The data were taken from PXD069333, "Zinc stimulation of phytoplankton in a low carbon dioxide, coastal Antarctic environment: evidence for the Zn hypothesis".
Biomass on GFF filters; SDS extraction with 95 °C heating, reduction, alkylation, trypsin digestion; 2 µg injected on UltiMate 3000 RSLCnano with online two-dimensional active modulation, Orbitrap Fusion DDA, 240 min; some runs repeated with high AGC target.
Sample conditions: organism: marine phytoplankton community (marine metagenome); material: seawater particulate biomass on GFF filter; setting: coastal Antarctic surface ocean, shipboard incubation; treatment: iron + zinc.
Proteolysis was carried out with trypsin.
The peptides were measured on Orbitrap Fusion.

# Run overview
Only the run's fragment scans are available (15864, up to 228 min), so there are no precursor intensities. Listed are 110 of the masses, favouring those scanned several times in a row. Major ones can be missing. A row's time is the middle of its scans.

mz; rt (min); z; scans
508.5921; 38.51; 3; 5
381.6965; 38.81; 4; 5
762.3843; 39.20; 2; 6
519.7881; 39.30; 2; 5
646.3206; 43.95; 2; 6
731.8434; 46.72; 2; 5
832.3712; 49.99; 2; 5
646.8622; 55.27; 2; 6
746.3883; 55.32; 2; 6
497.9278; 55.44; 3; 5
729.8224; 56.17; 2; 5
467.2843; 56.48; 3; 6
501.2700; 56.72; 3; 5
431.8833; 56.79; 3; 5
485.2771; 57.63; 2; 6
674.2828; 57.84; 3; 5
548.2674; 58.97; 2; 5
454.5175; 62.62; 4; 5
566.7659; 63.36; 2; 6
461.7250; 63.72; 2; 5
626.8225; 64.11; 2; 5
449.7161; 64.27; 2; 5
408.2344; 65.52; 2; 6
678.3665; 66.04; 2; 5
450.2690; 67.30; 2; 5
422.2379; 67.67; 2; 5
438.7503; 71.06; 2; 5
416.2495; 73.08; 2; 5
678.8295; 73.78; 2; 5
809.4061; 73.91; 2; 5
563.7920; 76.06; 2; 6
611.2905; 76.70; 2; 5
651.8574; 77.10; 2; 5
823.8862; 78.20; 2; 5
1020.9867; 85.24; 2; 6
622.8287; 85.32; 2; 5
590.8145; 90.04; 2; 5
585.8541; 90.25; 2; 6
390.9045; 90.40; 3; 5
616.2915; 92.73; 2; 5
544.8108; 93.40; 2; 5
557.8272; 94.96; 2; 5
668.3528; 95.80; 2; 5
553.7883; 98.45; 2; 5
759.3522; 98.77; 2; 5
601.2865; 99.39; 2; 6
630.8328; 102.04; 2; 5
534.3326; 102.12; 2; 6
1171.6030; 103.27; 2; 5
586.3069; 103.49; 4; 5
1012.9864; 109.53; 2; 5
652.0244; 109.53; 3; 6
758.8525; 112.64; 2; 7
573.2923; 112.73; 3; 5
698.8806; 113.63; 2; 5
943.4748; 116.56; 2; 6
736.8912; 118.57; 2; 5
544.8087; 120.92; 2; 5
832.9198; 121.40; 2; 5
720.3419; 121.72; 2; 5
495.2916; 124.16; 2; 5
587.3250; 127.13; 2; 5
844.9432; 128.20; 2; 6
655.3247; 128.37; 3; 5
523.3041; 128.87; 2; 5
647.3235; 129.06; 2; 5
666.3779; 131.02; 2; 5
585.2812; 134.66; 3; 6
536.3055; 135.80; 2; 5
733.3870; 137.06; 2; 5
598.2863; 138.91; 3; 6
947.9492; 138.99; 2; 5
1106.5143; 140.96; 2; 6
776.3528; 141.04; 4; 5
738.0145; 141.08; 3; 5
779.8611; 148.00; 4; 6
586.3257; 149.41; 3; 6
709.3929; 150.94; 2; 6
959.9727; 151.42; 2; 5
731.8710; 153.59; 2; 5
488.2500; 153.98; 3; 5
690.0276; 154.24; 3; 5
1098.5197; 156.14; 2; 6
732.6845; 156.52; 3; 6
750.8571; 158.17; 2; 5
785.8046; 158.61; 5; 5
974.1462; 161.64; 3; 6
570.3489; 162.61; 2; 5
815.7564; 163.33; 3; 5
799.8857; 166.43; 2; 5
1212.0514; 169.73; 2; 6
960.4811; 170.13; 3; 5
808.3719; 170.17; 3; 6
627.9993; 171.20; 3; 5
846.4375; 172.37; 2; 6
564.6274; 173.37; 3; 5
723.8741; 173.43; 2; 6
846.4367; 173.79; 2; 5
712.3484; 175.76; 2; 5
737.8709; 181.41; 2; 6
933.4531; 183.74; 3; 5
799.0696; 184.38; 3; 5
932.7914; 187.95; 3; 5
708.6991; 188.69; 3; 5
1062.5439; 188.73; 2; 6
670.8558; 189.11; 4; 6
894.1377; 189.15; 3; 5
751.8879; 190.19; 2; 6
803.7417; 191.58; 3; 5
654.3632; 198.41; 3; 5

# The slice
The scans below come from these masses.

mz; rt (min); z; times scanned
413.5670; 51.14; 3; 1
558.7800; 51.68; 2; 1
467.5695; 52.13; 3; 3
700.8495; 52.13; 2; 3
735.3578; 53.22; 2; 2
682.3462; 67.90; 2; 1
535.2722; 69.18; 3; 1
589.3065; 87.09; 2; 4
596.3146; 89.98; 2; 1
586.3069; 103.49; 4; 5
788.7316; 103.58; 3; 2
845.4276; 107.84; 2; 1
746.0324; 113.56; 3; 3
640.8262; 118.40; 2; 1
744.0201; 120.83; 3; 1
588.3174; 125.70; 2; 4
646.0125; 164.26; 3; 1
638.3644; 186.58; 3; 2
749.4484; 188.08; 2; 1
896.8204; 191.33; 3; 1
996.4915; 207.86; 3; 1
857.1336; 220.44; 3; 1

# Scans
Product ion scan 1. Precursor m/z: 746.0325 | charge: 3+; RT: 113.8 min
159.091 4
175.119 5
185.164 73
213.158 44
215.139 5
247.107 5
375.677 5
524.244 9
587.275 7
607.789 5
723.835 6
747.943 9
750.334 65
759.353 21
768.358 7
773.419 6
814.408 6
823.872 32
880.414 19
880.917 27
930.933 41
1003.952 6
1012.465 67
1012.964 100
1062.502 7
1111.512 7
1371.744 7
Possible peptides: no confident match

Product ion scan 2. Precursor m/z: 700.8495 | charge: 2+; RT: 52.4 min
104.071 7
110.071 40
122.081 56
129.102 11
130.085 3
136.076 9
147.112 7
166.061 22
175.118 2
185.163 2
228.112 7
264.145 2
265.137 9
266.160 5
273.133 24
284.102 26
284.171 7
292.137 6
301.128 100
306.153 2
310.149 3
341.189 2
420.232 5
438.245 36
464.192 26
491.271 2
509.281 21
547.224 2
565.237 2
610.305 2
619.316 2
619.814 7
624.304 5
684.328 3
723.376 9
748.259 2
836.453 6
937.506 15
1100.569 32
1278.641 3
Possible peptides: {"YHYTIVDAPGHK": 0.99}
What each peak is: H immonium = 110.071, y1-H2O = 129.102, y1-NH3 = 130.085, Y immonium = 136.076, y1 = 147.112, y2-H2O = 266.160, a2 = 273.133, y2 = 284.171, int. PGH = 292.137, b2 = 301.128, y3 = 341.189, y4-H2O = 420.232, y4 = 438.245, b3 = 464.192, y5 = 509.281, b4-H2O = 547.224, b4 = 565.237, y11-H2O++ = 610.305, y11++ = 619.316, y6 = 624.304, y7 = 723.376, y8 = 836.453, y9 = 937.506, y10 = 1100.569

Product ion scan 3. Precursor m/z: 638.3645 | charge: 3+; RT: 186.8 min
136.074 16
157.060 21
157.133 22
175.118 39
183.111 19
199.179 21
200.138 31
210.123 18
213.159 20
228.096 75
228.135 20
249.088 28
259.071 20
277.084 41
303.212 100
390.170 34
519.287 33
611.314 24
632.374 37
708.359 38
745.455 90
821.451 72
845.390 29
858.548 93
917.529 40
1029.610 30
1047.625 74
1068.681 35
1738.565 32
Possible peptides: {"M[Oxidation]EIVLENPLILITDKR": 0.99}
What each peak is: y1 = 175.118, int. IV = 213.159, a2 = 249.088, b2-H2O = 259.071, b2 = 277.084, y2 = 303.212, b3 = 390.170, y4 = 519.287, y5 = 632.374, y6 = 745.455, y7 = 858.548, y9 = 1068.681

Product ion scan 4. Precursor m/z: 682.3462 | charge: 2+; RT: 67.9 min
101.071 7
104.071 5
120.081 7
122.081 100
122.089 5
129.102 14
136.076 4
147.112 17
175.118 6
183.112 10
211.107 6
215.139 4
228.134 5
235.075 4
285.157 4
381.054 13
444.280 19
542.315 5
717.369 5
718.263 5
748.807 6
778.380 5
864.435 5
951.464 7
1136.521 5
Possible peptides: {"LNGQSFSDAPTVK": 0.99}
What each peak is: Q immonium = 101.071, F immonium = 120.081, y1-H2O = 129.102, y1 = 147.112, b2-NH3 = 211.107, b2 = 228.134, b3 = 285.157, y4 = 444.280, y7 = 717.369, y8 = 864.435, y9 = 951.464

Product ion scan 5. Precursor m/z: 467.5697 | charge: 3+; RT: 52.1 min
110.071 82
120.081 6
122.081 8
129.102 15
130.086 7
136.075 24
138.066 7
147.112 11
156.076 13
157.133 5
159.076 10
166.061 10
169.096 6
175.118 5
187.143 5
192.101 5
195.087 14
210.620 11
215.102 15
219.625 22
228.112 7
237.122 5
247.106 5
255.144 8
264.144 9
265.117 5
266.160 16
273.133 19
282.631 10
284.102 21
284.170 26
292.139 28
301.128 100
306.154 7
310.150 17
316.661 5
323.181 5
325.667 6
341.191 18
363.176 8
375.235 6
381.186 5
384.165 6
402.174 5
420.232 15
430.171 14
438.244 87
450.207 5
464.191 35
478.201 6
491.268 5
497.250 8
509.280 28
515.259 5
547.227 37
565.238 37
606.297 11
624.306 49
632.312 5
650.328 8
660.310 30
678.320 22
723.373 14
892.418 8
The same neutral mass as scan 2, at another charge and at about the same time. The peaks in common include that scan's b4, y1, y2, y3, y4, y5, y6 and y7.
Possible peptides: {"YHYTIVDAPGHK": 0.99}
What each peak is: H immonium = 110.071, y1-H2O = 129.102, y1-NH3 = 130.086, Y immonium = 136.075, y1 = 147.112, int. AP = 169.096, int. GH = 195.087, int. VD = 215.102, y4++ = 219.625, int. YT-CO = 237.122, int. YT-H2O = 247.106, y5++ = 255.144, int. YT = 265.117, y2-H2O = 266.160, a2 = 273.133, y2 = 284.170, int. PGH = 292.139, b2 = 301.128, y3-H2O = 323.181, y3 = 341.191, int. APGH = 363.176, int. HYT-H2O = 384.165, int. HYT = 402.174, y4-H2O = 420.232, y4 = 438.244, b3 = 464.191, y5 = 509.280, int. HYTI = 515.259, b4-H2O = 547.227, b4 = 565.238, y6-H2O = 606.297, y6 = 624.306, a5 = 650.328, b5-H2O = 660.310, b5 = 678.320, y7 = 723.373, b7 = 892.418

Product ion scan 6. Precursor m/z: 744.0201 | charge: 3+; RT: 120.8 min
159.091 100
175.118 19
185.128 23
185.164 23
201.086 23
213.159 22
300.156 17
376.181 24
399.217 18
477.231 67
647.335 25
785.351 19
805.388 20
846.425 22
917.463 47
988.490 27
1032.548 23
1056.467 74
Possible peptides: {"NRGDVAGDAAEWAAAQGITGGDK": 0.90}
What each peak is: W immonium = 159.091, int. AE = 201.086, y4 = 376.181, y5 = 477.231, y7 = 647.335, b8 = 785.351, y9 = 846.425, y10 = 917.463, y11 = 988.490, b11 = 1056.467

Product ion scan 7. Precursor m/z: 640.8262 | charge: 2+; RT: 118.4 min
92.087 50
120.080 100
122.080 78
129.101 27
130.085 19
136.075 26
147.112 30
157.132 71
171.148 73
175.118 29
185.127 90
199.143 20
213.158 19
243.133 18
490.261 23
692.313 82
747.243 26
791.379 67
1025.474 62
Possible peptides: {"LAASFVSDLSDR": 0.95}
What each peak is: F immonium = 120.080, a2 = 157.132, y1 = 175.118, b2 = 185.127, b5 = 490.261, y6 = 692.313, b8 = 791.379, y9 = 1025.474

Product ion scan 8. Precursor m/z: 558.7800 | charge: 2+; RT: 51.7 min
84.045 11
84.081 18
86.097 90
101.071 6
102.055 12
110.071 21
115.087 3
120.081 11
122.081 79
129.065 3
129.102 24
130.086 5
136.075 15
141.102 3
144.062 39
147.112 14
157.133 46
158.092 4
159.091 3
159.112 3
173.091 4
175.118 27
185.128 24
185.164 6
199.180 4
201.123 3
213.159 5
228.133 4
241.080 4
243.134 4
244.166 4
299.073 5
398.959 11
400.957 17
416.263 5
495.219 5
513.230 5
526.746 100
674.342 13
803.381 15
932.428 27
Possible peptides: {"ALEEEEQLR": 0.98}
What each peak is: E-H2O immonium = 84.045, L/I immonium = 86.097, Q immonium = 101.071, E immonium = 102.055, a2 = 157.133, y1-NH3 = 158.092, y1 = 175.118, b2 = 185.128, y3 = 416.263, y5 = 674.342, y6 = 803.381, y7 = 932.428

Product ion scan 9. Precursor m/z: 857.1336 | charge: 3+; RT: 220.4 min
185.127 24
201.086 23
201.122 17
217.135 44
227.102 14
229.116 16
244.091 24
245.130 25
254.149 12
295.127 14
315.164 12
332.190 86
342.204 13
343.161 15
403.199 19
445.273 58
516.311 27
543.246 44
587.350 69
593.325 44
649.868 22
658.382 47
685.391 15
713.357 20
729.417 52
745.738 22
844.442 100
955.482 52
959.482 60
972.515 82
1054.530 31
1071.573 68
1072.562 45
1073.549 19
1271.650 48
Possible peptides: {"MLASLQSIDLLLAEVQDAAAALGQK": 0.99}
What each peak is: int. LA = 185.127, int. AE = 201.086, int. SL = 201.122, a2 = 217.135, int. ID = 229.116, int. QD = 244.091, b2 = 245.130, y3-NH3 = 315.164, y3 = 332.190, int. VQD = 343.161, b4 = 403.199, y4 = 445.273, y5 = 516.311, y6 = 587.350, y7 = 658.382, b7-H2O = 713.357, y8 = 729.417, y9 = 844.442, y10-NH3 = 955.482, b9 = 959.482, y11 = 1071.573, b10 = 1072.562, y13 = 1271.650

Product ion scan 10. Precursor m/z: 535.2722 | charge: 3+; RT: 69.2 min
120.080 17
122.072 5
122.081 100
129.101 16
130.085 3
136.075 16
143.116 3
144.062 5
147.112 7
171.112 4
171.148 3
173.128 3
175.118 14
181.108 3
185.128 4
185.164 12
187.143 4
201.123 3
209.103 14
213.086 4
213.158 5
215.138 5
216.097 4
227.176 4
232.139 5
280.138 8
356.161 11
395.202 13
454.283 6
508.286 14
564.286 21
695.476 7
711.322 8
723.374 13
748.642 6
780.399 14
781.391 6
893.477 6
Possible peptides: {"AHAVGQM[Oxidation]LGNTLYGR": 0.99}
What each peak is: Y immonium = 136.075, int. AV-CO = 143.116, int. AV = 171.112, y1 = 175.118, a2 = 181.108, int. TL-CO = 187.143, b2 = 209.103, int. TL = 215.138, int. NT = 216.097, y2 = 232.139, b3 = 280.138, b7++ = 356.161, y3 = 395.202, y4 = 508.286, b6 = 564.286, b7 = 711.322, y6 = 723.374, y7 = 780.399, y8 = 893.477

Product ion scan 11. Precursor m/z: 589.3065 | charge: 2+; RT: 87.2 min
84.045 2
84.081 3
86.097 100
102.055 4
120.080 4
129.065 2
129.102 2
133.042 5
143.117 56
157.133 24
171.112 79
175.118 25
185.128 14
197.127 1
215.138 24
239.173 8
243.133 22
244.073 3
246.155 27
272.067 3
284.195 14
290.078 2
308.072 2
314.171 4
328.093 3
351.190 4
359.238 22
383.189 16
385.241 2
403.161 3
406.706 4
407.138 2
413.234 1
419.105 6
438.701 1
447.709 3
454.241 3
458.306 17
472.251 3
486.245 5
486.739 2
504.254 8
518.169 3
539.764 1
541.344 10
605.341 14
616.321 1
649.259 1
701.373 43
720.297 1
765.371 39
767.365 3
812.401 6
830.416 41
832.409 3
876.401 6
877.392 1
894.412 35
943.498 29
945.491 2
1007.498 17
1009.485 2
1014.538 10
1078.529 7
Possible peptides: {"VALEC[Carbamidomethyl]M[Oxidation]VLAR": 0.99}
What each peak is: E-H2O immonium = 84.045, L/I immonium = 86.097, E immonium = 102.055, C(cam) immonium = 133.042, a2 = 143.117, int. AL-CO = 157.133, b2 = 171.112, y1 = 175.118, int. AL = 185.128, int. LE-CO = 215.138, int. LE = 243.133, y2 = 246.155, int. EC[Carbamidomethyl]-H2O = 272.067, b3 = 284.195, int. EC[Carbamidomethyl] = 290.078, int. C[Carbamidomethyl]M[Oxidation] = 308.072, int. ALE = 314.171, y6-CH4SO++ = 351.190, y3 = 359.238, y6++ = 383.189, a4 = 385.241, int. LEC[Carbamidomethyl] = 403.161, int. C[Carbamidomethyl]M[Oxidation]V = 407.138, b4 = 413.234, y7-H2O++ = 438.701, y7++ = 447.709, y4 = 458.306, y8-CH4SO++ = 472.251, y8++ = 504.254, y9++ = 539.764, y5-CH4SO = 541.344, y5 = 605.341, y6-CH4SO = 701.373, b6 = 720.297, y6 = 765.371, y7-CH4SO = 830.416, y7-H2O = 876.401, y7-NH3 = 877.392, y7 = 894.412, y8-CH4SO = 943.498, y8 = 1007.498, y9-CH4SO = 1014.538, y9 = 1078.529

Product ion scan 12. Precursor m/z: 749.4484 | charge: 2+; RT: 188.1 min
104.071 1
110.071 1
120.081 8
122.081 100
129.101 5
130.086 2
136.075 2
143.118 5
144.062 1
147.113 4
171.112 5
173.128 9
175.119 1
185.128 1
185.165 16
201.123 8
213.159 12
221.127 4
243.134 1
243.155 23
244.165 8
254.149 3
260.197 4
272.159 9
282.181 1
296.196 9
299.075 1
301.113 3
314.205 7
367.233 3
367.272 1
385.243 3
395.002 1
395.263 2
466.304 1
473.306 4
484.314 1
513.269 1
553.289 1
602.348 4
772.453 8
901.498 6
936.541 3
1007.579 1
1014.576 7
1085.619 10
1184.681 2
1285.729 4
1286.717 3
Possible peptides: {"LVTVALEGIENVLK": 0.99}
What each peak is: y1-H2O = 129.101, y1-NH3 = 130.086, y1 = 147.113, a2 = 185.165, b2 = 213.159, int. TVA-H2O = 254.149, y2 = 260.197, int. TVA = 272.159, b3-H2O = 296.196, b3 = 314.205, int. TVAL = 385.243, b4-H2O = 395.263, b5-H2O = 466.304, y4 = 473.306, b5 = 484.314, y5 = 602.348, y7 = 772.453, y8 = 901.498, b10-H2O = 1007.579, y9 = 1014.576, y10 = 1085.619, y11 = 1184.681, y12 = 1285.729

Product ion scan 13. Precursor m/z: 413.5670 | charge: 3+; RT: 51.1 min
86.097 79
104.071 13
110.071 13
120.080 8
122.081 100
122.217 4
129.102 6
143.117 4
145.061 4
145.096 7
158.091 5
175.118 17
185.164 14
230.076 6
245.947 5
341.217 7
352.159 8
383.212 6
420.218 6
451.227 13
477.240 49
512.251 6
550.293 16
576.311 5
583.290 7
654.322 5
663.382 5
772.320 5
Possible peptides: {"VHDVVLVGGSTR": 0.99}
What each peak is: L/I immonium = 86.097, H immonium = 110.071, int. GS = 145.061, y1-NH3 = 158.091, y1 = 175.118, b3 = 352.159, y4 = 420.218, b4 = 451.227, y5 = 477.240, b5 = 550.293, y6 = 576.311, b6 = 663.382

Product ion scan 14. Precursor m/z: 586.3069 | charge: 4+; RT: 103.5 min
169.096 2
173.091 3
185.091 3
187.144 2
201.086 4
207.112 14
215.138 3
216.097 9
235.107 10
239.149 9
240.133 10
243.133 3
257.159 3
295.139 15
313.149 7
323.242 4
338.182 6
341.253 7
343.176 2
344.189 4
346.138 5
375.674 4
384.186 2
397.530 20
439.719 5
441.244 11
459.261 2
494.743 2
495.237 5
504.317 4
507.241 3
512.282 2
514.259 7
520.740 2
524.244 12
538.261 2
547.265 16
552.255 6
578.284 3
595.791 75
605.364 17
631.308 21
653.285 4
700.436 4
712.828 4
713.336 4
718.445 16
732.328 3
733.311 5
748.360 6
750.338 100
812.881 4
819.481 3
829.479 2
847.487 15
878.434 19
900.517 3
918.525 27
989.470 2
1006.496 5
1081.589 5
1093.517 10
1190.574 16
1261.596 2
Possible peptides: {"KLVYTIEAYAPSQKPEGERY": 0.99}
What each peak is: int. AP = 169.096, int. EA-CO = 173.091, int. PS = 185.091, int. TI-CO = 187.144, int. EA = 201.086, int. AY-CO = 207.112, int. TI = 215.138, int. SQ = 216.097, int. AY = 235.107, int. IE = 243.133, int. QK = 257.159, int. PSQ-H2O = 295.139, int. PSQ = 313.149, b3-H2O = 323.242, y2 = 338.182, b3 = 341.253, int. SQK = 344.189, y6++ = 375.674, int. APSQ = 384.186, y10+++ = 397.530, y7++ = 439.719, int. PSQK = 441.244, y8-H2O++ = 494.743, y8-NH3++ = 495.237, b4 = 504.317, int. YTIE = 507.241, y4 = 524.244, y9-H2O++ = 538.261, y9++ = 547.265, y10++ = 595.791, b5 = 605.364, y11++ = 631.308, y5 = 653.285, b6-H2O = 700.436, b6 = 718.445, y6-H2O = 732.328, y6-NH3 = 733.311, y13++ = 748.360, y6 = 750.338, y14++ = 812.881, b7-H2O = 829.479, b7 = 847.487, y7 = 878.434, b8-H2O = 900.517, b8 = 918.525, y8-NH3 = 989.470, y8 = 1006.496, b9 = 1081.589, y9 = 1093.517, y10 = 1190.574

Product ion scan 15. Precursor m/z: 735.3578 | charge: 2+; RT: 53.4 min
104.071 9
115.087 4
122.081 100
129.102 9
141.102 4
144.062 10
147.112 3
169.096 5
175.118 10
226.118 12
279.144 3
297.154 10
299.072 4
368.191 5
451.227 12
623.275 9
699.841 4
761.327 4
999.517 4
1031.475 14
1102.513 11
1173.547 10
Possible peptides: {"APQAAGTIHGDFER": 0.99}
What each peak is: a2 = 141.102, b2 = 169.096, y1 = 175.118, b3-H2O = 279.144, b3 = 297.154, b4 = 368.191, y3 = 451.227, y5 = 623.275, y13++ = 699.841, y9 = 1031.475, y10 = 1102.513, y11 = 1173.547

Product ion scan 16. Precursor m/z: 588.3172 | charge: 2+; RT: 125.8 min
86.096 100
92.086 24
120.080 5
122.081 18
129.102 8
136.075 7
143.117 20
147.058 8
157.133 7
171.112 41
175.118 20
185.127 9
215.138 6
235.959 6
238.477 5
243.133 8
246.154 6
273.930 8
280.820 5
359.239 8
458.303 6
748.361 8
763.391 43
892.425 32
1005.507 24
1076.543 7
Against scan 11, the neutral mass is about 1.98 Da lighter. Shared peaks include scan 11's b2, y1, y2, y3 and y4. Moved by the same mass: scan 11's y6 to 763.391, y7 to 892.425, y8 to 1005.507, y9 to 1076.543.
Possible peptides: {"VALEC[Propionamide]MVLAR": 0.75}
What each peak is: L/I immonium = 86.096, a2 = 143.117, int. AL-CO = 157.133, b2 = 171.112, y1 = 175.118, int. AL = 185.127, int. LE-CO = 215.138, int. LE = 243.133, y2 = 246.154, y3 = 359.239, y4 = 458.303, y6 = 763.391, y7 = 892.425, y8 = 1005.507, y9 = 1076.543

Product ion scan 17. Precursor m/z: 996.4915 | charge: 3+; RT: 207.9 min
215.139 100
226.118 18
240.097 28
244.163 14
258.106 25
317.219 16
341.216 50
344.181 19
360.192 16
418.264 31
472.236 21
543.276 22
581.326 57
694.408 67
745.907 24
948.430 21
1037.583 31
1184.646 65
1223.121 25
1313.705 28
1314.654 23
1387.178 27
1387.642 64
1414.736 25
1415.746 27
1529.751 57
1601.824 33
Possible peptides: {"TLEQAC[Carbamidomethyl]NDVLDKADTEFTEILYTAVK": 0.99}
What each peak is: b2 = 215.139, int. EQ-H2O = 240.097, int. EQ = 258.106, y3 = 317.219, b3 = 344.181, y4 = 418.264, b4 = 472.236, b5 = 543.276, y5 = 581.326, y6 = 694.408, y9 = 1037.583, y10 = 1184.646, y11 = 1313.705, y24++ = 1387.178, b12 = 1387.642, y12 = 1414.736, y12 isotope = 1415.746, y13 = 1529.751

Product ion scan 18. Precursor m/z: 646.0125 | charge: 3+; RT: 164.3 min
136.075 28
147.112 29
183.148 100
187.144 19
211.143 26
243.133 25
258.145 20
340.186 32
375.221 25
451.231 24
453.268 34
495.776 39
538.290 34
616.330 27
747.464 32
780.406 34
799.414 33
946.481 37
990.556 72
Possible peptides: {"KHSEFIGFPIELYVEK": 0.90}
What each peak is: Y immonium = 136.075, y1 = 147.112, int. PI-CO = 183.148, int. PI = 211.143, int. IE = 243.133, y2-H2O = 258.145, int. PIE = 340.186, y3 = 375.221, int. PIEL = 453.268, y8++ = 495.776, y4 = 538.290, int. PIELY = 616.330, y6 = 780.406, b7 = 799.414, b8 = 946.481, y8 = 990.556

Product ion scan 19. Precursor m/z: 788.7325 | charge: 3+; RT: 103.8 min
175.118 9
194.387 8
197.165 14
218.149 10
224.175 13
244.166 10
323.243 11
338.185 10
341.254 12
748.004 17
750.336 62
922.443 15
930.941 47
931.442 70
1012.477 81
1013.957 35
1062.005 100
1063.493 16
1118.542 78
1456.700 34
Possible peptides: {"KLVYTIEAYAPSQKPEGERY and a sodium ion in place of a proton (+21.982 Da), position not fixed by the fragments": 0.40}
What each peak is: b2-H2O = 224.175, b3-H2O = 323.243, y2 = 338.185, b3 = 341.254, y6 = 750.336, y16-NH3++ = 922.443, y16++ = 930.941, y16++ isotope = 931.442, y17++ = 1012.477, y18++ = 1062.005, y19++ = 1118.542

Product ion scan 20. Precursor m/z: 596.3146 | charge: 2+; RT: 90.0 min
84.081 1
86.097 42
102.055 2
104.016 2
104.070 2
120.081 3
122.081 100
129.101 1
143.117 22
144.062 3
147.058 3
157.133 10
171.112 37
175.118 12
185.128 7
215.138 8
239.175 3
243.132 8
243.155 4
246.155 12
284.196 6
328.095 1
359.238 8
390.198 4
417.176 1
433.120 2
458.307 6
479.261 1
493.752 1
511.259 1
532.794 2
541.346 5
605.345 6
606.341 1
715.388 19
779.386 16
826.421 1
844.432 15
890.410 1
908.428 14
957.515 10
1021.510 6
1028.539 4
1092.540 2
Against scan 11, this peptide measures about 14.02 Da heavier. Recurring here: that scan's b2, b3, y1, y2, y3, y4 and y5. Moved by the same mass, divided by the ion's charge: that scan's y6 to 779.386, y6++ to 390.198, y7 to 908.428, y8 to 1021.510, y8++ to 511.259.
Possible peptides: {"VALEC[Propionamide]M[Oxidation]VLAR": 0.90}
What each peak is: L/I immonium = 86.097, E immonium = 102.055, a2 = 143.117, int. AL-CO = 157.133, b2 = 171.112, y1 = 175.118, int. AL = 185.128, int. LE-CO = 215.138, int. LE = 243.132, y2 = 246.155, b3 = 284.196, y3 = 359.238, y6++ = 390.198, int. LEC[Propionamide] = 417.176, y4 = 458.307, y8-CH4SO++ = 479.261, y8++ = 511.259, y5-CH4SO = 541.346, y5 = 605.345, y6-CH4SO = 715.388, y6 = 779.386, y7-CH4SO = 844.432, y7-H2O = 890.410, y7 = 908.428, y8-CH4SO = 957.515, y8 = 1021.510, y9 = 1092.540

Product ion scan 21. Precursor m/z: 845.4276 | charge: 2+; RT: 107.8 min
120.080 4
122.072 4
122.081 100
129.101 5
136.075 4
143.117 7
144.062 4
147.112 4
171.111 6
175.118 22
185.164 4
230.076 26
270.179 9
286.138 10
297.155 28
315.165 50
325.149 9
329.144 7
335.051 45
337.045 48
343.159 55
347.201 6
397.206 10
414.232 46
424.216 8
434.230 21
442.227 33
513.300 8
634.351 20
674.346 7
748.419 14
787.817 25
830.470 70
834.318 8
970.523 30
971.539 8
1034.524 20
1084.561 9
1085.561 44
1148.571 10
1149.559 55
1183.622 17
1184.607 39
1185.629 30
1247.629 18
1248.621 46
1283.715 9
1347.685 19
Possible peptides: {"GDGLVVN[Deamidated]GM[Oxidation]PVSLSATR": 0.99}
What each peak is: y1 = 175.118, b3 = 230.076, int. GLV = 270.179, int. DGL = 286.138, a4 = 315.165, b4-H2O = 325.149, b4 = 343.159, y3 = 347.201, a5 = 414.232, b5-H2O = 424.216, y4 = 434.230, b5 = 442.227, y6 = 634.351, y13++ = 674.346, y8 = 830.470, y10-CH4SO = 970.523, y10 = 1034.524, y11 = 1149.559, y12 = 1248.621, y13 = 1347.685

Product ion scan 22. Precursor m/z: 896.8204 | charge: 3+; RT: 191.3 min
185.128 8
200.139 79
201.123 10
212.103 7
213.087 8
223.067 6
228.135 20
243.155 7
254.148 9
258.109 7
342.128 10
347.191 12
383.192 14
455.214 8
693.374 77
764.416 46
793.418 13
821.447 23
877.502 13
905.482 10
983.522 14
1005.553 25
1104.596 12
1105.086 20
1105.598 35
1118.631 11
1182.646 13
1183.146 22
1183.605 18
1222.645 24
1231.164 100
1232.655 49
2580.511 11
Possible peptides: {"NIPGVELANVNSLNLLQLAPGGHLGR plus a sodium ion in place of a proton (+21.982 Da), site not determined": 0.40}
What each peak is: int. LA = 185.128, a2 = 200.139, int. SL = 201.123, int. PGG = 212.103, b2 = 228.135, int. PGV = 254.148, y7++ = 347.191, y7 = 693.374, y8 = 764.416, y16-H2O++ = 821.447, y9 = 877.502, y10 = 1005.553, y21++ = 1104.596, y11 = 1118.631, y23++ = 1182.646, y23++ isotope = 1183.146, y24-NH3++ = 1222.645, y24++ = 1231.164

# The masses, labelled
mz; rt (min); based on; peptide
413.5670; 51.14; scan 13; VHDVVLVGGSTR
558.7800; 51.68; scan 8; ALEEEEQLR
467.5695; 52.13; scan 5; YHYTIVDAPGHK
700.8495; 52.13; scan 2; YHYTIVDAPGHK
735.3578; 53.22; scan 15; APQAAGTIHGDFER
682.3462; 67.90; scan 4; LNGQSFSDAPTVK
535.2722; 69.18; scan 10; AHAVGQM[Oxidation]LGNTLYGR
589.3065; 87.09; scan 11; VALEC[Carbamidomethyl]M[Oxidation]VLAR
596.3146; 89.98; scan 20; VALEC[Propionamide]M[Oxidation]VLAR
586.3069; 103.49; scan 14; KLVYTIEAYAPSQKPEGERY
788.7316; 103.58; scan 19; KLVYTIEAYAPSQKPEGERY and a sodium ion in place of a proton (+21.982 Da), position not fixed by the fragments (only a guess)
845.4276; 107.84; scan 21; GDGLVVN[Deamidated]GM[Oxidation]PVSLSATR
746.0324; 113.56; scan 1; unknown
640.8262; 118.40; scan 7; LAASFVSDLSDR
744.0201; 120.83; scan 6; NRGDVAGDAAEWAAAQGITGGDK
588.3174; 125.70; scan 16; VALEC[Propionamide]MVLAR (uncertain)
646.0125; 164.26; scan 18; KHSEFIGFPIELYVEK
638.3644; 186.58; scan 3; M[Oxidation]EIVLENPLILITDKR
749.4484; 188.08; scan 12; LVTVALEGIENVLK
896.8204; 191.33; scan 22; NIPGVELANVNSLNLLQLAPGGHLGR and a sodium ion in place of a proton (+21.982 Da), position not fixed by the fragments (only a guess)
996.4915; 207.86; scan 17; TLEQAC[Carbamidomethyl]NDVLDKADTEFTEILYTAVK
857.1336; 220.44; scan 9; MLASLQSIDLLLAEVQDAAAALGQK